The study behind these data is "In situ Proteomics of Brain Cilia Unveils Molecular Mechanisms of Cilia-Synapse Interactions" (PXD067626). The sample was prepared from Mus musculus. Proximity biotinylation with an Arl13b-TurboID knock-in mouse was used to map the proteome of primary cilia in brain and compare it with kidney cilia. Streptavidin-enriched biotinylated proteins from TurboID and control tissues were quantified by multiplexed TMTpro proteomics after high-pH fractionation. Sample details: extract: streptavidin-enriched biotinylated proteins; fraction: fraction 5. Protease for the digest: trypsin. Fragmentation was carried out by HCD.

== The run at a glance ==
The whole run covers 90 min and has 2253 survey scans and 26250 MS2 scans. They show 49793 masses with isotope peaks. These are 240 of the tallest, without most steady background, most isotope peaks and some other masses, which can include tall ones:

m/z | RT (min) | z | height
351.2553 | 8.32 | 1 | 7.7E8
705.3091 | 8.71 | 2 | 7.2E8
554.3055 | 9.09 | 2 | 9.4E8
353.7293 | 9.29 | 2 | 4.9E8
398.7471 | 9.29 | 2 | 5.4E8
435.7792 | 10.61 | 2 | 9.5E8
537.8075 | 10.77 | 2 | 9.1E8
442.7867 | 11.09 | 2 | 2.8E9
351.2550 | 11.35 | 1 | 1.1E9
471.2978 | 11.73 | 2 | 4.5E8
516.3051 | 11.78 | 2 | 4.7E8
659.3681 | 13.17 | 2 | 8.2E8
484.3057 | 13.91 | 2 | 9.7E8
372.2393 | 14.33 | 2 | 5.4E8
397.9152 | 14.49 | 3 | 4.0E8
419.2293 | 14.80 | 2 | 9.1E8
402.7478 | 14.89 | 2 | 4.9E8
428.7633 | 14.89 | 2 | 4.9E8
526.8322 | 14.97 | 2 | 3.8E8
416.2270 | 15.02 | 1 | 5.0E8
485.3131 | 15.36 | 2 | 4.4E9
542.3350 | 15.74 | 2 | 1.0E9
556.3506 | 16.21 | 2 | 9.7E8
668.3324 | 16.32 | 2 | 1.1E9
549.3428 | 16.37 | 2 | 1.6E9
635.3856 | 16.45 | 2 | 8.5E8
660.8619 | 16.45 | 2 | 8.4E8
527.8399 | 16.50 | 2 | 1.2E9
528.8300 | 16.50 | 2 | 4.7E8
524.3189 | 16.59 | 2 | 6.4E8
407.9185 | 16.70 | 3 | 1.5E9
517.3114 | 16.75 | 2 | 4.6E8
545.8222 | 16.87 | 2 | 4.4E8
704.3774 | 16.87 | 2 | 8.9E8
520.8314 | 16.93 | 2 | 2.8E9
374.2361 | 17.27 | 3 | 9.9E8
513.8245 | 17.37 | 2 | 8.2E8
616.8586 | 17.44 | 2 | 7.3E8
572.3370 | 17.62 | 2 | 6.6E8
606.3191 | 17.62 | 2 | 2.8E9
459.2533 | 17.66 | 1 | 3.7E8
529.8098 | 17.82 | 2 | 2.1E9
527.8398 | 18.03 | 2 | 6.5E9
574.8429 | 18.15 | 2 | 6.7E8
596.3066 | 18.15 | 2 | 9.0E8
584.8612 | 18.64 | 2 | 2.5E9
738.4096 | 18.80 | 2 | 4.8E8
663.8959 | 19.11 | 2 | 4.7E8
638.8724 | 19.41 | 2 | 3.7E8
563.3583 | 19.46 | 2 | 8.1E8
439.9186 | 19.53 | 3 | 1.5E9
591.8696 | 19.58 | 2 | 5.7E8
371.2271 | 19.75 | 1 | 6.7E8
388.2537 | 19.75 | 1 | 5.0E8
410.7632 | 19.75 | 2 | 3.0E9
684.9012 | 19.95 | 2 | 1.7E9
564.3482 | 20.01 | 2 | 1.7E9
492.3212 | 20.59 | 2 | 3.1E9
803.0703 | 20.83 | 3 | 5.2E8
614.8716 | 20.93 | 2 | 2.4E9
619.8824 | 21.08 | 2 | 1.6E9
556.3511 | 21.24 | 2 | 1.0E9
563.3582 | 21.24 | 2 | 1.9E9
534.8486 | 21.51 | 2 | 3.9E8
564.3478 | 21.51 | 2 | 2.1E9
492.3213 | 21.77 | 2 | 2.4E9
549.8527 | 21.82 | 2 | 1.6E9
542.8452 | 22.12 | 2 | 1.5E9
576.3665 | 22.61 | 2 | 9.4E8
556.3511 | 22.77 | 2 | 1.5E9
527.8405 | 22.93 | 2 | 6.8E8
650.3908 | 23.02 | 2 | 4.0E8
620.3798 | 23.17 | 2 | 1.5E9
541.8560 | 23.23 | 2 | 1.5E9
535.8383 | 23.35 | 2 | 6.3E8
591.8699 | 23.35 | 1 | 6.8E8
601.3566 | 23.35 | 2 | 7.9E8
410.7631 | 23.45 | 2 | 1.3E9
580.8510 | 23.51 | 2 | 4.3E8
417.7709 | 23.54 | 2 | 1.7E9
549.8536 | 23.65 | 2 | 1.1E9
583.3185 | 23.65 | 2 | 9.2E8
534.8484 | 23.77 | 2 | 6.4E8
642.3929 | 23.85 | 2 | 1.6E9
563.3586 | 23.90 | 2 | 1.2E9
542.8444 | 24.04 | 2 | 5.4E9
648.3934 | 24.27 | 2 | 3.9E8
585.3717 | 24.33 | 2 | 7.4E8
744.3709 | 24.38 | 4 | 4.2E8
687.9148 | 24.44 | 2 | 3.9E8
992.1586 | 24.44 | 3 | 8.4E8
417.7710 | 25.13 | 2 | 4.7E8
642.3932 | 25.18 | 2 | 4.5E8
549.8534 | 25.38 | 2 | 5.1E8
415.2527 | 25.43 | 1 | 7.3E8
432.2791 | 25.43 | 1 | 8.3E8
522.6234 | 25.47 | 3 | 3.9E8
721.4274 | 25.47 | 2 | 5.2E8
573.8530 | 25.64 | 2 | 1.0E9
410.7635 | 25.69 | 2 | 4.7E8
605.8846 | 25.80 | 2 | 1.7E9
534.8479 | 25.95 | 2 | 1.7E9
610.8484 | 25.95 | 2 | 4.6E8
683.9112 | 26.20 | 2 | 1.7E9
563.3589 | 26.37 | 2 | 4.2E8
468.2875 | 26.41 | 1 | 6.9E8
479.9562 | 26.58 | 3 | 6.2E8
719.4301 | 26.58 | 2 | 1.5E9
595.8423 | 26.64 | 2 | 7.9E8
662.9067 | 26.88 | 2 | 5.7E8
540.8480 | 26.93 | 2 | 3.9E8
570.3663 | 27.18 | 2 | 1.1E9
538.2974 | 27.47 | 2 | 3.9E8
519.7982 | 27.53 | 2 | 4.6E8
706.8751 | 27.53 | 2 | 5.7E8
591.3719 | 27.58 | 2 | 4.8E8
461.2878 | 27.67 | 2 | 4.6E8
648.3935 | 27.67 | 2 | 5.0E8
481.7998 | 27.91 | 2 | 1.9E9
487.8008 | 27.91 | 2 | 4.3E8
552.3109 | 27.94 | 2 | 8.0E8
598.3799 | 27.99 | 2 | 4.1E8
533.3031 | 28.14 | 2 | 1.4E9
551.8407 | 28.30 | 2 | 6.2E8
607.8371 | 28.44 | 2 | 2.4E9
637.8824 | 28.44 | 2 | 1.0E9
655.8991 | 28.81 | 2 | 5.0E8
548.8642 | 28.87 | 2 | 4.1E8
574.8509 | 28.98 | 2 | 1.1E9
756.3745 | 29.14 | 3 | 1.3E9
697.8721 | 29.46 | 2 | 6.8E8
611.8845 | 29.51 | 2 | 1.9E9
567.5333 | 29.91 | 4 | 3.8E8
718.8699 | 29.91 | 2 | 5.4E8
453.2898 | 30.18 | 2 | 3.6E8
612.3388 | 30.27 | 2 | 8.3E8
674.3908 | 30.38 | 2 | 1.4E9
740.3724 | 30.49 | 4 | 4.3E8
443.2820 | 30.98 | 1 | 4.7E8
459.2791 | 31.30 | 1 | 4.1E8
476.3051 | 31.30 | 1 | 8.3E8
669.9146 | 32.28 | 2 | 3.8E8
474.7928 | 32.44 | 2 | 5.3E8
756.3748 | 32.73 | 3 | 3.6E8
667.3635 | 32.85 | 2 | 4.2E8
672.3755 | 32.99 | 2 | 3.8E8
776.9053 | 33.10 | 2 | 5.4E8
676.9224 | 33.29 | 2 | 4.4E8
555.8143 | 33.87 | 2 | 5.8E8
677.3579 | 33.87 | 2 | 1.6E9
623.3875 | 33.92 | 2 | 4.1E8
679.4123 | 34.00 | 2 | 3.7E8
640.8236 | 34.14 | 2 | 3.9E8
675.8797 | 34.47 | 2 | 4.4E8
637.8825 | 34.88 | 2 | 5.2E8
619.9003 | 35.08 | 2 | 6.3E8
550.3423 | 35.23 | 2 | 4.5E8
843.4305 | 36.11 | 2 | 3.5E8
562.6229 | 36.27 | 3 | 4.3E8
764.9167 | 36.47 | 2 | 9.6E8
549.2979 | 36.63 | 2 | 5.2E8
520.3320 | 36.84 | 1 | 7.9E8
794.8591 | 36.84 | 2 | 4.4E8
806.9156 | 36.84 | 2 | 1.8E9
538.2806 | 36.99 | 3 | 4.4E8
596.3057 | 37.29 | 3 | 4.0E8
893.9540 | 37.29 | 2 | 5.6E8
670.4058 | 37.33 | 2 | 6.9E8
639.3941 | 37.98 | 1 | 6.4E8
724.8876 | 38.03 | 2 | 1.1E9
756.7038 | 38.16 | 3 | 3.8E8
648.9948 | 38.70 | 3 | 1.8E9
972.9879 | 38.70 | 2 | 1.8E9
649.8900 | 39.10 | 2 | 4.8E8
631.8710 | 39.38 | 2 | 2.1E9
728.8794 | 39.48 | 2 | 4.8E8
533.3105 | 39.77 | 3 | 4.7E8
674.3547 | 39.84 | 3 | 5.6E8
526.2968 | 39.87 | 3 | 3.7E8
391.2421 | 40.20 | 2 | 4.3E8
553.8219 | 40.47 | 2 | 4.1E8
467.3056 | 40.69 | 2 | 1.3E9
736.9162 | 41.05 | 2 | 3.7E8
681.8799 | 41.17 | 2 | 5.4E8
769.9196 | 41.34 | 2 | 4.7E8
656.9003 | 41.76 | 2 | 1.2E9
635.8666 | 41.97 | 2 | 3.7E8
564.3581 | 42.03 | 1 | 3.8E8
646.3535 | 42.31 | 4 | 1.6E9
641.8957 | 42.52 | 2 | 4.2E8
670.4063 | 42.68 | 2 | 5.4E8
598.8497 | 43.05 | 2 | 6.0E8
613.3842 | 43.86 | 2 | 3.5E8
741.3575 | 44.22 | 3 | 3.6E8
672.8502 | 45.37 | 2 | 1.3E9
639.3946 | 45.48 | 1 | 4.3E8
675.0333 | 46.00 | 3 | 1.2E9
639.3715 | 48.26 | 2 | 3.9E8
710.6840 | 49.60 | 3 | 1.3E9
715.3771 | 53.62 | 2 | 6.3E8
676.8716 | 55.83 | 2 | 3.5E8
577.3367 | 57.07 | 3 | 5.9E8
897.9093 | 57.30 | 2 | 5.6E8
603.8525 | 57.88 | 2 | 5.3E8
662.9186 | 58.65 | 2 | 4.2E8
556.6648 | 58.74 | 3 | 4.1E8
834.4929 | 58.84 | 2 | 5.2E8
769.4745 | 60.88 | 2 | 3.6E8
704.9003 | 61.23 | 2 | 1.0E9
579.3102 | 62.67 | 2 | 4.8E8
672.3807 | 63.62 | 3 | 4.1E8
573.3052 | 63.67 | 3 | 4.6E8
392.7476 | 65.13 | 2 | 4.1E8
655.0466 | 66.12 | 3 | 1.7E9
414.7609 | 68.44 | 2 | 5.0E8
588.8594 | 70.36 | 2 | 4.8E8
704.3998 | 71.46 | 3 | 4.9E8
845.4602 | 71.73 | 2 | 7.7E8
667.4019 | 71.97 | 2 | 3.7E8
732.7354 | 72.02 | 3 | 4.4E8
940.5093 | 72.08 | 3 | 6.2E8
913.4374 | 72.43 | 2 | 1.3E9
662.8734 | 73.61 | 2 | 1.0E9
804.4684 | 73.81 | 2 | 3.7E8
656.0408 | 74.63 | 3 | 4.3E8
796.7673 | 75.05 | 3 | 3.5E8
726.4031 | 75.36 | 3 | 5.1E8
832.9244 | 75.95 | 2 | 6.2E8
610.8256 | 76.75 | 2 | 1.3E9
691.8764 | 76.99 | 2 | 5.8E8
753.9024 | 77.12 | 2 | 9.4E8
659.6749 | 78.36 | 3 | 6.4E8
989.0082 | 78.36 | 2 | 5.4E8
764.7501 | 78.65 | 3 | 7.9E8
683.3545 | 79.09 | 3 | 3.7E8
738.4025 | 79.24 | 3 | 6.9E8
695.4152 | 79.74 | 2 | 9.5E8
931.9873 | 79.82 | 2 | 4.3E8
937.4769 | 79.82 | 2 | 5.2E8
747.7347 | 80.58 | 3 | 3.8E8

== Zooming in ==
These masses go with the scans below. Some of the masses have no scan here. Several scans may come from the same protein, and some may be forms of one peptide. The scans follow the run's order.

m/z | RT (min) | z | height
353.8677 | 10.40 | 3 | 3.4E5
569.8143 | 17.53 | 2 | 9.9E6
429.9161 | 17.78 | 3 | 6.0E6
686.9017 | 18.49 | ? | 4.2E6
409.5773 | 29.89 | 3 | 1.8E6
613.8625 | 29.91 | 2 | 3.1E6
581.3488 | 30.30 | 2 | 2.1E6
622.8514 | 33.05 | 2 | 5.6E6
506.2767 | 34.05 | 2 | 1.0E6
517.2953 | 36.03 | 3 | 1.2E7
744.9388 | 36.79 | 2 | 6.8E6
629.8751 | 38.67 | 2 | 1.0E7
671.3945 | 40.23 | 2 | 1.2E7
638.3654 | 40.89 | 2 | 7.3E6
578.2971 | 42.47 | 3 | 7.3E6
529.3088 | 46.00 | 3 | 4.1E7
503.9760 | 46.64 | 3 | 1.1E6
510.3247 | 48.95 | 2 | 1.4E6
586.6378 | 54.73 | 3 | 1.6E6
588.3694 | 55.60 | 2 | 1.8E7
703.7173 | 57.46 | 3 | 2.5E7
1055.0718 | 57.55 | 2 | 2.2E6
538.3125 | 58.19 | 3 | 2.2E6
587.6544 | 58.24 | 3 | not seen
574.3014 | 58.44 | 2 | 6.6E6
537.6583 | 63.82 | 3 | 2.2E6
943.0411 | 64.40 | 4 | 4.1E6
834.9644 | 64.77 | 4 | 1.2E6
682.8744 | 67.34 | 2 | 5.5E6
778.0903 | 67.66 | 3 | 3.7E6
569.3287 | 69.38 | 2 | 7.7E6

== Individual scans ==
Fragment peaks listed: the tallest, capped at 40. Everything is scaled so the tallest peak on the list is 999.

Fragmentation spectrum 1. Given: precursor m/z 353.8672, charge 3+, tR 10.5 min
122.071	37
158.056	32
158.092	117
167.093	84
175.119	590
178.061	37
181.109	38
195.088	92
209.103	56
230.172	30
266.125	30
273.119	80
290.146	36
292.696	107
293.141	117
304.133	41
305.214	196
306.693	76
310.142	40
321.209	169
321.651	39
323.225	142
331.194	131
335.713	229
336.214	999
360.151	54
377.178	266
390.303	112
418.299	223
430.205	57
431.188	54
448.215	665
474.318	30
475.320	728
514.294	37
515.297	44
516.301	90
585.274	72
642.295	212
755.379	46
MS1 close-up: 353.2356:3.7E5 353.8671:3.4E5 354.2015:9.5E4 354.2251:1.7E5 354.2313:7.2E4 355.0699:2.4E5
Assignments: {"175.12": "y1+", "290.15": "y2+", "377.18": "y3+", "448.22": "y4+", "585.27": "y5+", "293.14": "y5++", "642.30": "y6+", "321.65": "y6++", "418.30": "b1+", "475.32": "b2+", "306.69": "b3++", "158.09": "y1-NH3+", "273.12": "y2-NH3+", "360.15": "y3-NH3+", "430.21": "y4-H2O+", "431.19": "y4-NH3+", "390.30": "a1+", "167.09": "int GH-CO", "181.11": "int HA-CO", "195.09": "int GH", "209.10": "int HA", "266.13": "int GHA", "305.21": "whole tag"}
Peptide matches: {"[+304.2071]-LGHASDR": 0.99}

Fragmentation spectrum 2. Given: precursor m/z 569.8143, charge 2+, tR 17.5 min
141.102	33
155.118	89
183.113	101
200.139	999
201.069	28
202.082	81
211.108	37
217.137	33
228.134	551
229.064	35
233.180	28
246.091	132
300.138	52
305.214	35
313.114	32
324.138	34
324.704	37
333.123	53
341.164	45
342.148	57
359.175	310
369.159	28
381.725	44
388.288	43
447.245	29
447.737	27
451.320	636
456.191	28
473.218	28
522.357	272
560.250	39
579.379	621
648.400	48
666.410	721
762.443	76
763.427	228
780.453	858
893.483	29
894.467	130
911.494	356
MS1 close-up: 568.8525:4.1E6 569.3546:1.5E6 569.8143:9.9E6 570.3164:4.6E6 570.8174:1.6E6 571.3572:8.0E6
Assignments: {"451.32": "y1+", "522.36": "y2+", "579.38": "y3+", "666.41": "y4+", "780.45": "y5+", "911.49": "y6+", "228.13": "b2+", "359.18": "b3+", "473.22": "b4+", "560.25": "b5+", "648.40": "y4-H2O+", "324.70": "y4-H2O++", "762.44": "y5-H2O+", "763.43": "y5-NH3+", "381.73": "y5-H2O++", "893.48": "y6-H2O+", "894.47": "y6-NH3+", "447.25": "y6-H2O++", "447.74": "y6-NH3++", "211.11": "b2-NH3+", "341.16": "b3-H2O+", "342.15": "b3-NH3+", "456.19": "b4-NH3+", "200.14": "a2+", "202.08": "int NS", "246.09": "int MN", "333.12": "int MNS", "305.21": "whole tag"}
Peptide matches: {"NLMNSGAK[+304.2071]": 0.99}

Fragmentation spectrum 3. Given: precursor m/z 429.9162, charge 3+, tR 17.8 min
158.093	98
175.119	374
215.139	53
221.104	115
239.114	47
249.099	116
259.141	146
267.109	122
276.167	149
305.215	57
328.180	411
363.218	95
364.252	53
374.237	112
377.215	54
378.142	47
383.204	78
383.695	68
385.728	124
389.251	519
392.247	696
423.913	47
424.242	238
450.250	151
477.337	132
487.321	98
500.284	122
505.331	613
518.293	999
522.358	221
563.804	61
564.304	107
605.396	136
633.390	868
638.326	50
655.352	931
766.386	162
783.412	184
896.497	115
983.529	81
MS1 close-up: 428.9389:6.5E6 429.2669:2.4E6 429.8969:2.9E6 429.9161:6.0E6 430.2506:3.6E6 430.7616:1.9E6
Assignments: {"175.12": "y1+", "276.17": "y2+", "389.25": "y3+", "518.29": "y4+", "655.35": "y5+", "328.18": "y5++", "783.41": "y6+", "896.50": "y7+", "392.25": "b1+", "505.33": "b2+", "633.39": "b3+", "385.73": "b4++", "450.25": "b5++", "158.09": "y1-NH3+", "259.14": "y2-NH3+", "500.28": "y4-H2O+", "638.33": "y5-NH3+", "766.39": "y6-NH3+", "383.20": "y6-H2O++", "383.70": "y6-NH3++", "487.32": "b2-H2O+", "377.22": "b4-NH3++", "364.25": "a1+", "477.34": "a2+", "605.40": "a3+", "423.91": "precursor-H2O+++", "424.24": "precursor-NH3+++", "215.14": "int IT", "239.11": "int HE-CO", "249.10": "int HE-H2O", "267.11": "int HE", "305.22": "whole tag"}
Peptide matches: {"[+304.2071]-SLQHEITR": 0.99}

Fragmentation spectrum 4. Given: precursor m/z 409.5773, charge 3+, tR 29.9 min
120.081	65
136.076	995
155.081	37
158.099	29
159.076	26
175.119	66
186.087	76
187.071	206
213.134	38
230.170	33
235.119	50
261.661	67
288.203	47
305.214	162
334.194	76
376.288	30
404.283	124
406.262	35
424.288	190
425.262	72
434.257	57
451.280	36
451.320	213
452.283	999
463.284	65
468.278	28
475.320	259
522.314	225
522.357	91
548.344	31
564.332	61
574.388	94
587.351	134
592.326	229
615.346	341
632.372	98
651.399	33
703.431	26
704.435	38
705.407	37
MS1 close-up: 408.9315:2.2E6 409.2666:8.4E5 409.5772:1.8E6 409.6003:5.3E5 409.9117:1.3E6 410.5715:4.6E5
Assignments: {"175.12": "y1+", "288.20": "y2+", "425.26": "y3+", "213.13": "y3++", "522.31": "y4+", "261.66": "y4++", "406.26": "b1+", "463.28": "b2+", "592.33": "b3+", "705.41": "b4+", "564.33": "a3+", "305.21": "whole tag"}
Peptide matches: {"[+304.2071]-TGELPHLR": 0.99}

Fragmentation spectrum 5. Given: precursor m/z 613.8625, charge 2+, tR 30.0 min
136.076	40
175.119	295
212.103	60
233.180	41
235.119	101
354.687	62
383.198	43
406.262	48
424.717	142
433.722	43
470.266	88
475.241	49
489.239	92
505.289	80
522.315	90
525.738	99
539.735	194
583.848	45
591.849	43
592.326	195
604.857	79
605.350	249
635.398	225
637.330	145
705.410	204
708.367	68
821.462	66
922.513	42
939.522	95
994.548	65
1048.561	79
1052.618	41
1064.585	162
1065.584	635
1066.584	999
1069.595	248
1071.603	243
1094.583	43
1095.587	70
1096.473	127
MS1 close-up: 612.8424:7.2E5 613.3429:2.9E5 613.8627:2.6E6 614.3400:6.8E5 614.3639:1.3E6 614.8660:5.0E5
Same neutral mass as scan 4, at another charge and at about the same time. The peaks in common include scan 4's b1+, b3+, b4+, y1+ and y4+.
Assignments: {"175.12": "y1+", "522.32": "y4+", "635.40": "y5+", "821.46": "y7+", "406.26": "b1+", "592.33": "b3+", "705.41": "b4+", "939.52": "b6+", "470.27": "b6++", "505.29": "y4-NH3+", "604.86": "precursor-H2O++", "605.35": "precursor-NH3++"}
Peptide matches: {"[+304.2071]-TGELPHLR": 0.98}

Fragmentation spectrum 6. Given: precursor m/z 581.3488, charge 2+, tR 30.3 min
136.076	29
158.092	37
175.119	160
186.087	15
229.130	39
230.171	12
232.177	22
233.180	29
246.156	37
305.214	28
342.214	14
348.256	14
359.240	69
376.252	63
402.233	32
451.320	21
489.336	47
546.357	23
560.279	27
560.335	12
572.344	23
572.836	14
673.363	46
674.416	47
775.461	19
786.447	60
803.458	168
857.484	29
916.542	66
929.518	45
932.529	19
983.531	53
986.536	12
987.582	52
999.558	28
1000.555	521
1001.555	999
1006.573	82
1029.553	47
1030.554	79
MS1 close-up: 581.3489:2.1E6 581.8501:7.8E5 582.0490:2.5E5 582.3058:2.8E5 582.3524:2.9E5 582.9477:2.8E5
Assignments: {"175.12": "y1+", "246.16": "y2+", "359.24": "y3+", "673.36": "y6+", "786.45": "y7+", "376.25": "b1+", "489.34": "b2+", "546.36": "b3+", "674.42": "b4+", "803.46": "b5+", "916.54": "b6+", "987.58": "b7+", "158.09": "y1-NH3+", "229.13": "y2-NH3+", "342.21": "y3-NH3+", "348.26": "a1+", "775.46": "a5+", "572.34": "precursor-H2O++", "572.84": "precursor-NH3++", "305.21": "whole tag"}
Peptide matches: {"[+304.2071]-ALGQELAR": 0.99}

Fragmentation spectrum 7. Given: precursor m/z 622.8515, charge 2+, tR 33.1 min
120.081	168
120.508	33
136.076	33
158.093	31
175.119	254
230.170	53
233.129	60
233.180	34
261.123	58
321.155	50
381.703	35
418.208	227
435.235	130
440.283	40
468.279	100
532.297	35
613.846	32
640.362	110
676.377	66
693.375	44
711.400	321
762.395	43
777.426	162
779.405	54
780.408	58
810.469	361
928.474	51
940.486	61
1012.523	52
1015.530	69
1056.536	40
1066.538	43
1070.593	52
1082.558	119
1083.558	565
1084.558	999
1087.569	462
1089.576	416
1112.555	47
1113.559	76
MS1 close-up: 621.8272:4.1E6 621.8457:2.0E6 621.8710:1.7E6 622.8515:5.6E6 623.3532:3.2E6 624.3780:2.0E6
Assignments: {"175.12": "y1+", "435.24": "y3+", "676.38": "y6+", "777.43": "y7+", "468.28": "b1+", "640.36": "b3+", "711.40": "b4+", "810.47": "b5+", "1070.59": "b7+", "158.09": "y1-NH3+", "321.16": "y2-NH3+", "418.21": "y3-NH3+", "440.28": "a1+", "613.85": "precursor-H2O++", "136.08": "Imm-Y"}
Peptide matches: {"[+304.2071]-YTAAVPYR": 0.99}

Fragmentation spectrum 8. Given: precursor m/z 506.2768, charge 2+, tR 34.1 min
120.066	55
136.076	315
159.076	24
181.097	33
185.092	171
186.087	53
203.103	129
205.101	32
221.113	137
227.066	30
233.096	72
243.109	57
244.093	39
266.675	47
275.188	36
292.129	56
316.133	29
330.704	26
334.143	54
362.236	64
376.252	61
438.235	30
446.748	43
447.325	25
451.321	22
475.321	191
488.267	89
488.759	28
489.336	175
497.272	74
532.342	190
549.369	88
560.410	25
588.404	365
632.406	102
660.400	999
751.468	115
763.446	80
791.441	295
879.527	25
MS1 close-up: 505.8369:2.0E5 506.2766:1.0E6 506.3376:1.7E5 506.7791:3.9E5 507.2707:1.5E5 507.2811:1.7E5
Assignments: {"120.07": "y1+", "221.11": "y2+", "362.24": "b1+", "475.32": "b2+", "532.34": "b3+", "660.40": "b4+", "791.44": "b5+", "203.10": "y2-H2O+", "334.14": "y3-H2O+", "447.33": "a2+", "632.41": "a4+", "763.45": "a5+", "497.27": "precursor-H2O++", "186.09": "int GQ", "205.10": "int MT-CO", "233.10": "int MT"}
Peptide matches: {"[+304.2071]-GLGQMTT": 0.99}

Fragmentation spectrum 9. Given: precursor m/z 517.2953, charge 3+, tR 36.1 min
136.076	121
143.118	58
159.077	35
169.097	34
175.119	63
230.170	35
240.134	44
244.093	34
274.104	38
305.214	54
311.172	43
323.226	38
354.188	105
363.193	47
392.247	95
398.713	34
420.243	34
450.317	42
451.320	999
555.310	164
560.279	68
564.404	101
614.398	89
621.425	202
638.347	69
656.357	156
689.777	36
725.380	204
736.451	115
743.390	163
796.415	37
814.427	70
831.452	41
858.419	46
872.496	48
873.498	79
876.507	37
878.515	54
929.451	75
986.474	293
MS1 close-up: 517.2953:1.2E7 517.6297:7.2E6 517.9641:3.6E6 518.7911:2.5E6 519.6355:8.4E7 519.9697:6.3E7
Assignments: {"451.32": "y1+", "564.40": "y2+", "621.43": "y3+", "736.45": "y4+", "392.25": "b1+", "555.31": "b2+", "656.36": "b3+", "743.39": "b4+", "814.43": "b5+", "929.45": "b6+", "986.47": "b7+", "876.51": "y6-H2O+", "638.35": "b3-H2O+", "725.38": "b4-H2O+", "796.42": "b5-H2O+", "159.08": "int SA", "244.09": "int ADG", "274.10": "int SAD", "136.08": "Imm-Y", "305.21": "whole tag"}
Peptide matches: {"[+304.2071]-SYTSADGLK[+304.2071]": 0.99}

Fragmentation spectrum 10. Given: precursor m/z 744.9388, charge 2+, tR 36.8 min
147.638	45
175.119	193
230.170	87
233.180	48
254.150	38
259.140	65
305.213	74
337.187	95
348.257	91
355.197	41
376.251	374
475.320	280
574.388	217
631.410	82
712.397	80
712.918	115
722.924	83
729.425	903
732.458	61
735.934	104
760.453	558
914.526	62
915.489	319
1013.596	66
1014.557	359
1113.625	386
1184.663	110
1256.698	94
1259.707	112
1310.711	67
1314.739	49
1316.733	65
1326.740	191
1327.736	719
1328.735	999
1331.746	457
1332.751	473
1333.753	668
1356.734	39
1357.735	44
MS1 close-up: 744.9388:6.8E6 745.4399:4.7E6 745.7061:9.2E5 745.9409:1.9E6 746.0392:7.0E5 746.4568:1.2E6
Assignments: {"175.12": "y1+", "729.43": "y7+", "915.49": "y9+", "1014.56": "y10+", "1113.63": "y11+", "376.25": "b1+", "475.32": "b2+", "574.39": "b3+", "631.41": "b4+", "760.45": "b5+", "914.53": "b7+", "1013.60": "b8+", "259.14": "y2-NH3+", "712.40": "y7-NH3+", "348.26": "a1+", "732.46": "a5+", "735.93": "precursor-H2O++", "254.15": "int PGV", "355.20": "int PGVT", "305.21": "whole tag"}
Peptide matches: {"[+304.2071]-AVVGEPGVTVTR": 0.99}

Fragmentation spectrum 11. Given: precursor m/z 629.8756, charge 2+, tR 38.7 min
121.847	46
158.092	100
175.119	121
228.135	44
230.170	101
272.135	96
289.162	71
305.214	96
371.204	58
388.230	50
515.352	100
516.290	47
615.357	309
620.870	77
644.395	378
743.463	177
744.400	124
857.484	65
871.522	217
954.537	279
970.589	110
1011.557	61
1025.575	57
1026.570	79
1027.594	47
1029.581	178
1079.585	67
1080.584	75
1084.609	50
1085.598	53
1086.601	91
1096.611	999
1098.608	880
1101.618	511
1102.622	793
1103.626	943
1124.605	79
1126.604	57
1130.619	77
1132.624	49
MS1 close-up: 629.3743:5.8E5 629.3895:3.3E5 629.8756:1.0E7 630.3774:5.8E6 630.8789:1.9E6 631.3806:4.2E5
Assignments: {"175.12": "y1+", "289.16": "y3+", "388.23": "y4+", "516.29": "y5+", "615.36": "y6+", "744.40": "y7+", "857.48": "y8+", "515.35": "b2+", "644.40": "b3+", "743.46": "b4+", "871.52": "b5+", "970.59": "b6+", "158.09": "y1-NH3+", "272.14": "y3-NH3+", "371.20": "y4-NH3+", "620.87": "precursor-H2O++", "305.21": "whole tag"}
Peptide matches: {"[+304.2071]-PIEVQVGGR": 0.99}

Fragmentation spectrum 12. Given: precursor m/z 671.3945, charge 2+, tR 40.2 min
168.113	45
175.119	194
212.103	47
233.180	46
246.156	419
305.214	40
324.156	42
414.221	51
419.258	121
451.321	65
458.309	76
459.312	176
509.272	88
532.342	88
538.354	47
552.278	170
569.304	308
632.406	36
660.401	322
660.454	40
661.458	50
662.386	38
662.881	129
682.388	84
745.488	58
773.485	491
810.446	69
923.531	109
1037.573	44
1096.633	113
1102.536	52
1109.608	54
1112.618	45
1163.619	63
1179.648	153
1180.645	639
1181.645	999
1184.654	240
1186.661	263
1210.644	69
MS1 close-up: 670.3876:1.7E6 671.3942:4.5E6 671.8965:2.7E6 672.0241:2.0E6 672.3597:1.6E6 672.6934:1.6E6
Assignments: {"175.12": "y1+", "246.16": "y2+", "569.30": "y5+", "682.39": "y6+", "810.45": "y7+", "923.53": "y8+", "419.26": "b1+", "532.34": "b2+", "660.40": "b3+", "773.49": "b4+", "1096.63": "b7+", "552.28": "y5-NH3+", "632.41": "a3+", "745.49": "a4+", "662.39": "precursor-H2O++", "662.88": "precursor-NH3++", "324.16": "int PPE", "305.21": "whole tag"}
Peptide matches: {"[+304.2071]-NLQLPPEAR": 0.99}

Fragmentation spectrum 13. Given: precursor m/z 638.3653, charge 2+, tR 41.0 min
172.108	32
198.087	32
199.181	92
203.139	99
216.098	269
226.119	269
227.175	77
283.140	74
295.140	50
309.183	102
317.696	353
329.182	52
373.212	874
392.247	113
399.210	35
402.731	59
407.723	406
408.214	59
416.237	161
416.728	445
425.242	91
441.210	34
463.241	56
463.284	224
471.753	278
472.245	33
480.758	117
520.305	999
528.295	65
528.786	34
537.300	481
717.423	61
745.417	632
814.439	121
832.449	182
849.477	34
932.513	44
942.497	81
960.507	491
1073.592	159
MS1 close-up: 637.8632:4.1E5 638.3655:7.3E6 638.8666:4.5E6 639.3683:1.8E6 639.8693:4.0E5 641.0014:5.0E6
Assignments: {"203.14": "y2+", "392.25": "b1+", "463.28": "b2+", "520.31": "b3+", "745.42": "b5+", "832.45": "b6+", "960.51": "b7+", "1073.59": "b8+", "814.44": "b6-H2O+", "942.50": "b7-H2O+", "717.42": "a5+", "932.51": "a7+", "226.12": "int AGP", "283.14": "int GPQ", "329.18": "int SQL", "441.21": "int PQSQ"}
Peptide matches: {"[+304.2071]-SAGPQSQLLA": 0.99}

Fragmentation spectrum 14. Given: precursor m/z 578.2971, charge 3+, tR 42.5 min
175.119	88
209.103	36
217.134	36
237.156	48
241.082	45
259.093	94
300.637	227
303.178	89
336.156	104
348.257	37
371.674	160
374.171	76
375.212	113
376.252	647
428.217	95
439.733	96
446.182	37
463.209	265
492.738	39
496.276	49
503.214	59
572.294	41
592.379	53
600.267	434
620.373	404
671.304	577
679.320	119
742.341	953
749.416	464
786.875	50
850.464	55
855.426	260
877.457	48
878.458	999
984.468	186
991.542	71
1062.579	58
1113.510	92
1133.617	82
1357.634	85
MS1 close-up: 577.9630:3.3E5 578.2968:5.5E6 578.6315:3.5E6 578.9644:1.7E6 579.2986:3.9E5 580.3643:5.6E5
Assignments: {"175.12": "y1+", "303.18": "y3+", "463.21": "y4+", "600.27": "y5+", "300.64": "y5++", "671.30": "y6+", "336.16": "y6++", "742.34": "y7+", "371.67": "y7++", "855.43": "y8+", "428.22": "y8++", "984.47": "y9+", "492.74": "y9++", "1113.51": "y10+", "1357.63": "y12+", "679.32": "y12++", "376.25": "b1+", "620.37": "b3+", "749.42": "b4+", "878.46": "b5+", "991.54": "b6+", "1062.58": "b7+", "1133.62": "b8+", "446.18": "y4-NH3+", "348.26": "a1+", "592.38": "a3+", "850.46": "a5+", "572.29": "precursor-H2O+++", "209.10": "int AH", "241.08": "int EE-H2O", "259.09": "int EE", "374.17": "int PFE", "503.21": "int PFEE"}
Peptide matches: {"[+304.2071]-APFEEIAAHC[+57.0215]GAR": 0.99}

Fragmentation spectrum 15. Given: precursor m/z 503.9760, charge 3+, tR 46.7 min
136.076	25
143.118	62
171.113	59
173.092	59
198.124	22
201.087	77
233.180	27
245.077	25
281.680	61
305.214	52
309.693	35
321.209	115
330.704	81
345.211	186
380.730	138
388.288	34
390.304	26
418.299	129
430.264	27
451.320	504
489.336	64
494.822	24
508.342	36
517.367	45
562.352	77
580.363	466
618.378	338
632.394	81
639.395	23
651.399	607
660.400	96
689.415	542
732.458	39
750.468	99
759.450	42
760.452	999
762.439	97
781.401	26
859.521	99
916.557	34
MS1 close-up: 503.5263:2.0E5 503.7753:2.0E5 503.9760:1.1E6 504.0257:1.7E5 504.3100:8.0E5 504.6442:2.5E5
Assignments: {"451.32": "y1+", "580.36": "y2+", "651.40": "y3+", "750.47": "y4+", "418.30": "b1+", "489.34": "b2+", "618.38": "b3+", "689.42": "b4+", "760.45": "b5+", "859.52": "b6+", "562.35": "y2-H2O+", "281.68": "y2-H2O++", "732.46": "y4-H2O+", "390.30": "a1+", "143.12": "int AV-CO", "171.11": "int AV", "173.09": "int AE-CO", "201.09": "int AE", "305.21": "whole tag"}
Peptide matches: {"[+304.2071]-LAEAAVAEK[+304.2071]": 0.99}

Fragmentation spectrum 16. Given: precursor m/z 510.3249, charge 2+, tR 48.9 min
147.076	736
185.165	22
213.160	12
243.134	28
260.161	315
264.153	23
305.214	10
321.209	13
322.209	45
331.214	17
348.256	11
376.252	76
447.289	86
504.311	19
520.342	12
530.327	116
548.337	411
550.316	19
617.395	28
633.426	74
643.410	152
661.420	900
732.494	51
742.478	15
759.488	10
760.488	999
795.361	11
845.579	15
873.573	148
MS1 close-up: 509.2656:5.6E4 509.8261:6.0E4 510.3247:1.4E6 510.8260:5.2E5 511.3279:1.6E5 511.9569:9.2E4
Assignments: {"147.08": "y1+", "260.16": "y2+", "376.25": "b1+", "447.29": "b2+", "548.34": "b3+", "661.42": "b4+", "760.49": "b5+", "873.57": "b6+", "243.13": "y2-NH3+", "530.33": "b3-H2O+", "643.41": "b4-H2O+", "742.48": "b5-H2O+", "348.26": "a1+", "520.34": "a3+", "633.43": "a4+", "732.49": "a5+", "845.58": "a6+", "185.17": "int IV-CO", "213.16": "int IV", "305.21": "whole tag"}
Peptide matches: {"[+304.2071]-AATIVIQ": 0.99}

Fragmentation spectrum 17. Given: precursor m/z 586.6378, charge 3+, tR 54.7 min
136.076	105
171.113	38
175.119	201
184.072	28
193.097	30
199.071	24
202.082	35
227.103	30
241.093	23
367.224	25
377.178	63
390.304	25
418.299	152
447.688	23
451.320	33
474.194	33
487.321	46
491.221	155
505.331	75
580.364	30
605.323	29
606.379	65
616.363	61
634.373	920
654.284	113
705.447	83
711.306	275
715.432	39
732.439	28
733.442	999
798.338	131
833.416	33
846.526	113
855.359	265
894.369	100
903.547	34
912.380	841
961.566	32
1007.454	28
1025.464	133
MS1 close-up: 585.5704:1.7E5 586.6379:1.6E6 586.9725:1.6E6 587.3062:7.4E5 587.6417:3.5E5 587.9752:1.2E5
Assignments: {"175.12": "y1+", "377.18": "y3+", "491.22": "y4+", "654.28": "y5+", "711.31": "y6+", "798.34": "y7+", "855.36": "y8+", "912.38": "y9+", "1025.46": "y10+", "418.30": "b1+", "505.33": "b2+", "634.37": "b3+", "733.44": "b4+", "846.53": "b5+", "903.55": "b6+", "474.19": "y4-NH3+", "894.37": "y9-H2O+", "447.69": "y9-H2O++", "1007.45": "y10-H2O+", "487.32": "b2-H2O+", "616.36": "b3-H2O+", "715.43": "b4-H2O+", "390.30": "a1+", "606.38": "a3+", "705.45": "a4+", "171.11": "int LG", "184.07": "int NS-H2O", "202.08": "int NS", "136.08": "Imm-Y"}
Peptide matches: {"[+304.2071]-ISEVLGGSGYNSDR": 0.99}

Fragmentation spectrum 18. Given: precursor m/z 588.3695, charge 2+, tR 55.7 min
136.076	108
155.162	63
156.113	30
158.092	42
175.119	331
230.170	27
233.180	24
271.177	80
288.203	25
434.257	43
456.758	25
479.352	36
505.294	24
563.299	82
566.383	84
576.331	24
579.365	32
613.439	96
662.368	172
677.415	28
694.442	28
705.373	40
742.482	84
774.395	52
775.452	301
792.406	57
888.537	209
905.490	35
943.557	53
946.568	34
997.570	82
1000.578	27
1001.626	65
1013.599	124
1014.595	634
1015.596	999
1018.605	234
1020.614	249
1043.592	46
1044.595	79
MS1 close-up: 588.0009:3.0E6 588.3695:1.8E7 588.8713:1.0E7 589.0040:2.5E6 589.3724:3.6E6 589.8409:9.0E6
Assignments: {"175.12": "y1+", "288.20": "y2+", "613.44": "y5+", "742.48": "y6+", "434.26": "b1+", "563.30": "b2+", "662.37": "b3+", "775.45": "b4+", "888.54": "b5+", "1001.63": "b6+", "158.09": "y1-NH3+", "271.18": "y2-NH3+", "579.37": "precursor-H2O++"}
Peptide matches: {"[+304.2071]-EEVLILR": 0.99}

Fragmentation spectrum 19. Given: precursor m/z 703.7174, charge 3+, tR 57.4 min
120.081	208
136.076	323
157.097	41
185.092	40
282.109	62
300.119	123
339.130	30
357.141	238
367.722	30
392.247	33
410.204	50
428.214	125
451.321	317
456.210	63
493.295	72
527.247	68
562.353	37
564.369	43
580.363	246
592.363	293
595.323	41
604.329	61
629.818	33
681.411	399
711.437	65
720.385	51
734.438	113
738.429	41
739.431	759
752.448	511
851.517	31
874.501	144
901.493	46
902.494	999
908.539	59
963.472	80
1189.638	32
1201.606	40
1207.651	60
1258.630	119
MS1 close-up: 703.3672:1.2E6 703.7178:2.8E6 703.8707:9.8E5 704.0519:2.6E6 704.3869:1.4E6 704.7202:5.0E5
Assignments: {"451.32": "y1+", "580.36": "y2+", "681.41": "y3+", "752.45": "y4+", "851.52": "y5+", "908.54": "y6+", "1207.65": "y9+", "604.33": "y9++", "392.25": "b1+", "493.30": "b2+", "592.36": "b3+", "739.43": "b4+", "902.49": "b5+", "1201.61": "b8+", "1258.63": "b9+", "562.35": "y2-H2O+", "734.44": "y4-H2O+", "367.72": "y4-H2O++", "1189.64": "y9-H2O+", "595.32": "y9-H2O++", "564.37": "a3+", "711.44": "a4+", "874.50": "a5+", "157.10": "int GV", "185.09": "int PS", "282.11": "int PSD-H2O", "300.12": "int PSD", "357.14": "int PSDG", "456.21": "int PSDGV", "527.25": "int PSDGVA", "120.08": "Imm-F", "136.08": "Imm-Y"}
Peptide matches: {"[+304.2071]-STVFYPSDGVATEK[+304.2071]": 0.99}

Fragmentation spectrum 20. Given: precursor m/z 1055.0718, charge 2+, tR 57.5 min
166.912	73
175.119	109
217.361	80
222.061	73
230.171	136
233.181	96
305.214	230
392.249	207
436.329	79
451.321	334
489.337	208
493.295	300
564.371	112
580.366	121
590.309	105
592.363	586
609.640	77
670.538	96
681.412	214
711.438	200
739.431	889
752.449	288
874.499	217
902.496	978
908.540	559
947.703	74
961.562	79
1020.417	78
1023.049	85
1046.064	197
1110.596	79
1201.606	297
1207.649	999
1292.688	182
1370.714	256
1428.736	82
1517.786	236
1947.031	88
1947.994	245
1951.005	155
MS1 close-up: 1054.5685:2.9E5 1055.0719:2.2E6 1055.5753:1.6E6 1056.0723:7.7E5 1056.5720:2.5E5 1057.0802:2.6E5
Same neutral mass as scan 19, at another charge and at about the same time. Shared peaks include scan 19's b5+, b8+, y1+, y2+, y3+, y4+, y6+ and y9+.
Assignments: {"451.32": "y1+", "580.37": "y2+", "681.41": "y3+", "752.45": "y4+", "908.54": "y6+", "1110.60": "y8+", "1207.65": "y9+", "1370.71": "y10+", "1517.79": "y11+", "392.25": "b1+", "493.30": "b2+", "592.36": "b3+", "739.43": "b4+", "902.50": "b5+", "1201.61": "b8+", "1428.74": "b11+", "564.37": "a3+", "711.44": "a4+", "874.50": "a5+", "1046.06": "precursor-H2O++", "305.21": "whole tag"}
Peptide matches: {"[+304.2071]-STVFYPSDGVATEK[+304.2071]": 0.99}

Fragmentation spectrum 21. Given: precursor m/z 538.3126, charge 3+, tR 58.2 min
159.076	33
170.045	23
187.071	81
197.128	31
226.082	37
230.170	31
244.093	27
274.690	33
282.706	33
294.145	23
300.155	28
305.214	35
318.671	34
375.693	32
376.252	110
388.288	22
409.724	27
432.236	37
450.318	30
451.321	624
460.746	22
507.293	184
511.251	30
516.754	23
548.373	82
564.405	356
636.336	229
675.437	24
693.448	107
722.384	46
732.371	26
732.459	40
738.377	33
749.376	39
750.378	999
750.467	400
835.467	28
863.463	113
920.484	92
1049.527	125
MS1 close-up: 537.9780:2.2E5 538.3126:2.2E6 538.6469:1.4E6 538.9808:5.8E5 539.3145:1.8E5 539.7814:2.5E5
Assignments: {"451.32": "y1+", "564.41": "y2+", "282.71": "y2++", "693.45": "y3+", "750.47": "y4+", "376.25": "b1+", "507.29": "b2+", "636.34": "b3+", "750.38": "b4+", "863.46": "b5+", "920.48": "b6+", "1049.53": "b7+", "675.44": "y3-H2O+", "732.46": "y4-H2O+", "732.37": "b4-H2O+", "722.38": "a4+", "835.47": "a5+", "159.08": "int GE-CO", "187.07": "int GE", "226.08": "int EN-H2O", "244.09": "int EN", "300.16": "int IGE", "305.21": "whole tag"}
Peptide matches: {"[+304.2071]-AMENIGELK[+304.2071]": 0.99}

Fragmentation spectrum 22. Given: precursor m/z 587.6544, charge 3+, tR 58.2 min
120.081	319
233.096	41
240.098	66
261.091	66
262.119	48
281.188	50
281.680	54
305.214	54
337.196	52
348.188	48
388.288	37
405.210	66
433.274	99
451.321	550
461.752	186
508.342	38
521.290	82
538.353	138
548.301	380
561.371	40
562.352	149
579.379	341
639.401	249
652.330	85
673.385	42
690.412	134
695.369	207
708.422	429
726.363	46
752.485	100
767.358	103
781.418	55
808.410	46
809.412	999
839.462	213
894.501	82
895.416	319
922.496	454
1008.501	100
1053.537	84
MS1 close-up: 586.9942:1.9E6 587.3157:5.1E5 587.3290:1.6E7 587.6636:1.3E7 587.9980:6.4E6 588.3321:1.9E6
Assignments: {"451.32": "y1+", "579.38": "y2+", "708.42": "y3+", "839.46": "y4+", "433.27": "b1+", "548.30": "b2+", "695.37": "b3+", "809.41": "b4+", "922.50": "b5+", "1053.54": "b6+", "561.37": "y2-H2O+", "562.35": "y2-NH3+", "281.68": "y2-NH3++", "690.41": "y3-H2O+", "781.42": "a4+", "894.50": "a5+", "233.10": "int ME-CO", "261.09": "int ME", "262.12": "int FN", "120.08": "Imm-F", "305.21": "whole tag"}
Peptide matches: {"[+304.2071]-QDFNLMEQK[+304.2071]": 0.99}

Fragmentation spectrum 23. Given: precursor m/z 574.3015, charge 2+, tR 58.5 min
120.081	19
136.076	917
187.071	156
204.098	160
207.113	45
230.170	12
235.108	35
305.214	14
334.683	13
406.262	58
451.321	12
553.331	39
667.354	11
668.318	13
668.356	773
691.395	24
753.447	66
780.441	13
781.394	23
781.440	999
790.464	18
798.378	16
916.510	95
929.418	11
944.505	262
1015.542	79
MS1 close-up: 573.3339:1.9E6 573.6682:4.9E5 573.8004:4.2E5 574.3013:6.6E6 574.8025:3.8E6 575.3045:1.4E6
Assignments: {"204.10": "y2+", "406.26": "b1+", "553.33": "b2+", "668.36": "b3+", "781.44": "b4+", "944.51": "b5+", "1015.54": "b6+", "187.07": "y2-NH3+", "753.45": "a4+", "916.51": "a5+", "207.11": "int YA-CO", "235.11": "int YA", "120.08": "Imm-F", "136.08": "Imm-Y", "305.21": "whole tag"}
Peptide matches: {"[+304.2071]-TFDLYAN": 0.99}

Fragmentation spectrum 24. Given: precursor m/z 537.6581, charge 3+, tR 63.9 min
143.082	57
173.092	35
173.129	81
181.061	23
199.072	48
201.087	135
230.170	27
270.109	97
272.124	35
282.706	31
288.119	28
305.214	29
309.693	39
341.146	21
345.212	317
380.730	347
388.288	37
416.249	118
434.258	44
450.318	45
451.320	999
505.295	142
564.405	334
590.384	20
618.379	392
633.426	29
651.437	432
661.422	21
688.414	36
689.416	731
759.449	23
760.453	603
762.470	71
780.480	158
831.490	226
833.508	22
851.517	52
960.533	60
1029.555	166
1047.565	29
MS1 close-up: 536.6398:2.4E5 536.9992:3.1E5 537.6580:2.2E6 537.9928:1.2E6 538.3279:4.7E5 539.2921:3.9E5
Assignments: {"451.32": "y1+", "564.41": "y2+", "282.71": "y2++", "651.44": "y3+", "780.48": "y4+", "851.52": "y5+", "434.26": "b1+", "505.30": "b2+", "618.38": "b3+", "689.42": "b4+", "760.45": "b5+", "831.49": "b6+", "960.53": "b7+", "1047.57": "b8+", "633.43": "y3-H2O+", "762.47": "y4-H2O+", "833.51": "y5-H2O+", "1029.56": "b8-H2O+", "590.38": "a3+", "661.42": "a4+", "143.08": "int AA", "173.09": "int AE-CO", "201.09": "int AE", "270.11": "int AES-H2O", "272.12": "int AAE", "288.12": "int AES", "305.21": "whole tag"}
Peptide matches: {"[+304.2071]-EALAAAESLK[+304.2071]": 0.99}

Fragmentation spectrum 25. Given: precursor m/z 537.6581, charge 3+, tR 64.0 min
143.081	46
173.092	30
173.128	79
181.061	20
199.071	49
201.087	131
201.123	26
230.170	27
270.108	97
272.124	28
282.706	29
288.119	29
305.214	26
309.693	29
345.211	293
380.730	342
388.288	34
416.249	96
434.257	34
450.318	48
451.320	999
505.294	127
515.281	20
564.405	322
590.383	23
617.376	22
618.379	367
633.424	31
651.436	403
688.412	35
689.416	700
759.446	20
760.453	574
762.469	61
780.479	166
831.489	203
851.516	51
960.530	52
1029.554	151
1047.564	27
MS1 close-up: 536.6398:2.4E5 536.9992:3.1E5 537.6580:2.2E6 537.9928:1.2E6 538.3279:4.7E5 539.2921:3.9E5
Same precursor as scan 24 and at about the same time. Shared peaks include scan 24's b7+, b8+, y1+, y2+, y2++, y3+, y4+ and y5+.
Assignments: {"451.32": "y1+", "564.41": "y2+", "282.71": "y2++", "651.44": "y3+", "780.48": "y4+", "851.52": "y5+", "434.26": "b1+", "505.29": "b2+", "618.38": "b3+", "689.42": "b4+", "760.45": "b5+", "831.49": "b6+", "960.53": "b7+", "1047.56": "b8+", "633.42": "y3-H2O+", "762.47": "y4-H2O+", "1029.55": "b8-H2O+", "590.38": "a3+", "143.08": "int AA", "173.09": "int AE-CO", "173.13": "int SL-CO", "201.09": "int AE", "201.12": "int SL", "270.11": "int AES-H2O", "272.12": "int AAE", "288.12": "int AES", "305.21": "whole tag"}
Peptide matches: {"[+304.2071]-EALAAAESLK[+304.2071]": 0.99}

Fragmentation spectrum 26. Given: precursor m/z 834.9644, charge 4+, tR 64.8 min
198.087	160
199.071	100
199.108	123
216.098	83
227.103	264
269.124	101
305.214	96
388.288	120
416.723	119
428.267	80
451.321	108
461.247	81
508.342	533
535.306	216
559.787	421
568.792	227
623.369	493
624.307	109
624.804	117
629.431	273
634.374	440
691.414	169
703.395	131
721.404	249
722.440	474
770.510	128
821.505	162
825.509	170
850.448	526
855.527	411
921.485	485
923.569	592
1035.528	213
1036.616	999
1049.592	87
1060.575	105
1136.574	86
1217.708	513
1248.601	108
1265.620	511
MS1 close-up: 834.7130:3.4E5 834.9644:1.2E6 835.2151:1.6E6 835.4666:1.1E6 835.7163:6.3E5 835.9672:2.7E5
Assignments: {"451.32": "y1+", "508.34": "y2+", "623.37": "y3+", "722.44": "y4+", "821.51": "y5+", "1217.71": "y9+", "825.51": "y10++", "923.57": "y12++", "1036.62": "y14++", "691.41": "y14+++", "535.31": "b2+", "634.37": "b3+", "721.40": "b4+", "850.45": "b5+", "921.49": "b6+", "1035.53": "b7+", "1136.57": "b8+", "1265.62": "b9+", "1060.58": "b14++", "703.40": "b4-H2O+", "1248.60": "b9-NH3+", "198.09": "int NT-H2O", "199.11": "int EP-CO", "216.10": "int NT", "227.10": "int EP", "629.43": "int PVK[+304.2071]", "855.53": "int PEPVK[+304.2071]", "305.21": "whole tag"}
Peptide matches: {"[+304.2071]-TEVSEANTEPEPVK[+304.2071]PEGLVVN[+0.9840]GK[+304.2071]": 0.99}

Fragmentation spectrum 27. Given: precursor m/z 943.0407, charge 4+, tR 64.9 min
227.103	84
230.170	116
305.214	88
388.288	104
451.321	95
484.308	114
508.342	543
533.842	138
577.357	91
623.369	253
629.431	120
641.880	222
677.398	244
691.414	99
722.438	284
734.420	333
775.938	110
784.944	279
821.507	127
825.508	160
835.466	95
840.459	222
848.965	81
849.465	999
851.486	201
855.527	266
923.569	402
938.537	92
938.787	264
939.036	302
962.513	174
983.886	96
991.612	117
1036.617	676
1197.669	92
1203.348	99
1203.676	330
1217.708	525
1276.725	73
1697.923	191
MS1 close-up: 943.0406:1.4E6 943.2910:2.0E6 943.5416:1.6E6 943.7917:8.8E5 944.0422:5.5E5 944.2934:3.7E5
Relative to scan 26, the neutral mass is about 432.31 Da heavier. Shared peaks include scan 26's y3+, y4+, y5+, y9+, y10++, y12++, y14++ and y14+++. Shifted by that mass, divided by the ion's charge: that scan's b9+ to 1697.92 (b10+ here), b14++ to 1276.73 (b15++ here).
Assignments: {"451.32": "y1+", "508.34": "y2+", "623.37": "y3+", "722.44": "y4+", "821.51": "y5+", "991.61": "y7+", "1217.71": "y9+", "825.51": "y10++", "923.57": "y12++", "1036.62": "y14++", "691.41": "y14+++", "484.31": "b3++", "533.84": "b4++", "577.36": "b5++", "641.88": "b6++", "677.40": "b7++", "734.42": "b8++", "784.94": "b9++", "1697.92": "b10+", "849.47": "b10++", "962.51": "b12++", "1276.73": "b15++", "851.49": "b15+++", "775.94": "b9-H2O++", "840.46": "b10-H2O++", "938.54": "precursor-H2O++++", "938.79": "precursor-NH3++++", "227.10": "int EP", "629.43": "int PVK[+304.2071]", "855.53": "int PEPVK[+304.2071]", "305.21": "whole tag", "939.04": "precursor-NH3++++ isotope"}
Peptide matches: {"[+304.2071]-K[+304.2071]TEVSEANTEPEPVK[+304.2071]PEGLVVN[+0.9840]GK[+304.2071]": 0.99}

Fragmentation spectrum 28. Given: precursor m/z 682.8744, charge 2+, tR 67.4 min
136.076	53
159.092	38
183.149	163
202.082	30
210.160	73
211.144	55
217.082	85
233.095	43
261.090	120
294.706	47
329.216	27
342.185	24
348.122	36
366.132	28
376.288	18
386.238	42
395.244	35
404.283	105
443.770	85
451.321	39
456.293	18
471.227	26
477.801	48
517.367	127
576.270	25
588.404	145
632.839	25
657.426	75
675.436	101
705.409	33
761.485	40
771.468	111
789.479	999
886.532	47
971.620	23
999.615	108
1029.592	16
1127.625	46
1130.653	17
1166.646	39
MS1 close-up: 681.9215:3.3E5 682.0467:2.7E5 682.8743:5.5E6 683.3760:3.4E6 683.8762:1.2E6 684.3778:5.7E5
Assignments: {"366.13": "y3+", "576.27": "y5+", "404.28": "b1+", "517.37": "b2+", "588.40": "b3+", "675.44": "b4+", "789.48": "b5+", "886.53": "b6+", "999.62": "b7+", "1130.65": "b8+", "217.08": "y2-H2O+", "348.12": "y3-H2O+", "657.43": "b4-H2O+", "771.47": "b5-H2O+", "376.29": "a1+", "761.49": "a5+", "971.62": "a7+", "183.15": "int PI-CO", "202.08": "int SN", "211.14": "int PI", "233.10": "int ME-CO", "261.09": "int ME", "342.19": "int PIM", "471.23": "int PIME"}
Peptide matches: {"[+304.2071]-VLASNPIMES": 0.99}

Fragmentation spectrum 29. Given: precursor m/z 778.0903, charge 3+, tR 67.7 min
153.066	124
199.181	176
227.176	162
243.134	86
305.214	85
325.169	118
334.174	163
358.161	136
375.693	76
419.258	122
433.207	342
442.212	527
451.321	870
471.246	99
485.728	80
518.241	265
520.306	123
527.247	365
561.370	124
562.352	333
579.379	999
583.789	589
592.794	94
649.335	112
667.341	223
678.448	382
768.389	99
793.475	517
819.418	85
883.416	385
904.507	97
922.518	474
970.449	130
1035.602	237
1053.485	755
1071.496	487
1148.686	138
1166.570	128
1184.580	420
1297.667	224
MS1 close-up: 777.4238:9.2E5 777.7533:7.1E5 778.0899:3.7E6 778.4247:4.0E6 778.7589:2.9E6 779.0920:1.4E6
Assignments: {"451.32": "y1+", "579.38": "y2+", "678.45": "y3+", "793.48": "y4+", "922.52": "y5+", "1035.60": "y6+", "1148.69": "y7+", "419.26": "b1+", "520.31": "b2+", "667.34": "b3+", "768.39": "b4+", "883.42": "b5+", "970.45": "b6+", "1071.50": "b7+", "1184.58": "b8+", "1297.67": "b9+", "561.37": "y2-H2O+", "562.35": "y2-NH3+", "904.51": "y5-H2O+", "649.34": "b3-H2O+", "819.42": "b5-CH4SO+", "1053.49": "b7-H2O+", "1166.57": "b8-H2O+", "199.18": "int IL-CO", "227.18": "int IL", "243.13": "int LE", "358.16": "int LED", "471.25": "int LLED", "305.21": "whole tag"}
Peptide matches: {"[+304.2071]-NTM[+15.9949]TDSTILLEDVQK[+304.2071]": 0.99}

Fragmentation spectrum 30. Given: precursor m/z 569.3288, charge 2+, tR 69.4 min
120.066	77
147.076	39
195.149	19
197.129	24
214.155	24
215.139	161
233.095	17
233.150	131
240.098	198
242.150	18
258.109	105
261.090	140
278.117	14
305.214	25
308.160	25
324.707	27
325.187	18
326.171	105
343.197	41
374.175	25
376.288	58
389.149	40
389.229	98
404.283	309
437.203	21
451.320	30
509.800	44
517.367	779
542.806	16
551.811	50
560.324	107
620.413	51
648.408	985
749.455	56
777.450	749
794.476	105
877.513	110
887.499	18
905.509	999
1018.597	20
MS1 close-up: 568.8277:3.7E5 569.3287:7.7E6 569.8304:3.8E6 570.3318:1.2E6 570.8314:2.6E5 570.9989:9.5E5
Assignments: {"120.07": "y1+", "233.15": "y2+", "404.28": "b1+", "517.37": "b2+", "648.41": "b3+", "777.45": "b4+", "905.51": "b5+", "1018.60": "b6+", "215.14": "y2-H2O+", "343.20": "y3-H2O+", "887.50": "b5-H2O+", "376.29": "a1+", "620.41": "a3+", "749.46": "a4+", "877.51": "a5+", "560.32": "precursor-H2O++", "214.16": "int QL-CO", "233.10": "int ME-CO", "240.10": "int EQ-H2O", "242.15": "int QL", "258.11": "int EQ", "261.09": "int ME", "374.18": "int LME", "389.15": "int MEQ", "305.21": "whole tag"}
Peptide matches: {"[+304.2071]-VLMEQLT": 0.75, "[+304.2071]-VLMEQIT": 0.25}

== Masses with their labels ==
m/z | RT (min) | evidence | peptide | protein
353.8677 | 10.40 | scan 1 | [+304.2071]-LGHASDR | Tkt
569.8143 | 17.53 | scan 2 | NLMNSGAK[+304.2071] | Myo5a
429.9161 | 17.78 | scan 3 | [+304.2071]-SLQHEITR | Myo5a
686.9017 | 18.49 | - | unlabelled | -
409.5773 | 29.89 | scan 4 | [+304.2071]-TGELPHLR | Myo5a
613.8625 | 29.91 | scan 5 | [+304.2071]-TGELPHLR | Myo5a
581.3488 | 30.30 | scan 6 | [+304.2071]-ALGQELAR | Ints1
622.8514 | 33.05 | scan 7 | [+304.2071]-YTAAVPYR | Dhcr7
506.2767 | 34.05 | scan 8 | [+304.2071]-GLGQMTT | Add2
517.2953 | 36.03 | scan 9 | [+304.2071]-SYTSADGLK[+304.2071] | Dhcr7
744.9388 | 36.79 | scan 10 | [+304.2071]-AVVGEPGVTVTR | Tkt
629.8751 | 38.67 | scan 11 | [+304.2071]-PIEVQVGGR | Ddx46
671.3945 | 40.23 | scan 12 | [+304.2071]-NLQLPPEAR | Myo5a
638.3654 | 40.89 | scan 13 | [+304.2071]-SAGPQSQLLA | Add2
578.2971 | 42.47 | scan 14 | [+304.2071]-APFEEIAAHC[+57.0215]GAR | Efr3b
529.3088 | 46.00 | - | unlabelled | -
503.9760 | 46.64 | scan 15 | [+304.2071]-LAEAAVAEK[+304.2071] | Ints1
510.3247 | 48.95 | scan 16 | [+304.2071]-AATIVIQ | Myo5a
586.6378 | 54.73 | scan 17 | [+304.2071]-ISEVLGGSGYNSDR | Efr3b
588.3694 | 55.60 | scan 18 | [+304.2071]-EEVLILR | Myo5a (or a close relative)
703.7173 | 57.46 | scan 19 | [+304.2071]-STVFYPSDGVATEK[+304.2071] | Tkt
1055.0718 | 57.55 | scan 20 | [+304.2071]-STVFYPSDGVATEK[+304.2071] | Tkt
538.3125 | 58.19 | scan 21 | [+304.2071]-AMENIGELK[+304.2071] | Ddx46
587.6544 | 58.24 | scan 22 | [+304.2071]-QDFNLMEQK[+304.2071] | Add2
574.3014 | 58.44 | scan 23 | [+304.2071]-TFDLYAN | Idh3a
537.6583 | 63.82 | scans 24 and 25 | [+304.2071]-EALAAAESLK[+304.2071] | Tkt
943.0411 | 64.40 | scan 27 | [+304.2071]-K[+304.2071]TEVSEANTEPEPVK[+304.2071]PEGLVVN[+0.9840]GK[+304.2071] | Add2
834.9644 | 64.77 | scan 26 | [+304.2071]-TEVSEANTEPEPVK[+304.2071]PEGLVVN[+0.9840]GK[+304.2071] | Add2
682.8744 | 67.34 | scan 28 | [+304.2071]-VLASNPIMES | Myo5a
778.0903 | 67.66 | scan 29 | [+304.2071]-NTM[+15.9949]TDSTILLEDVQK[+304.2071] | Myo5a
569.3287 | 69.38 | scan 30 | [+304.2071]-VLMEQLT (I or L uncertain) | Myo5a (or a close relative)

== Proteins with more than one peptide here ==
- Scans 1, 10, 19, 20, 24 and 25: 4 peptides of Transketolase (Tkt, P40142). These scans cover residues 328-334, 443-456, 514-523 and 575-586 of its 623 residues.
- Scans 2, 3, 4, 5, 12, 16, 18, 28, 29 and 30: 9 peptides of Unconventional myosin-Va (Myo5a, Q99104). These scans cover residues 56-63, 196-205, 839-845, 1247-1253, 1264-1270, 1287-1301, 1361-1369, 1373-1380 and 1732-1739 of its 1853 residues. 2 of the peptides could also come from a close relative.
- Scans 6 and 15: 2 peptides of Integrator complex subunit 1 (Ints1, Q6P4S8). These scans cover residues 92-100 and 1385-1392 of its 2195 residues.
- Scans 7 and 9: 2 peptides of 7-dehydrocholesterol reductase (Dhcr7, O88455). These scans cover residues 377-385 and 458-465 of its 471 residues.
- Scans 8, 13, 22, 26 and 27: 5 peptides of Beta-adducin (Add2, Q9QYB8). These scans cover residues 43-51, 512-521, 628-651 and 664-670 of its 725 residues.
- Scans 11 and 21: 2 peptides of Probable ATP-dependent RNA helicase DDX46 (Ddx46, Q569Z5). These scans cover residues 178-186 and 578-586 of its 1032 residues.
- Scans 14 and 17: 2 peptides of Protein EFR3 homolog B (Efr3b, Q6ZQ18). These scans cover residues 660-673 and 754-766 of its 817 residues.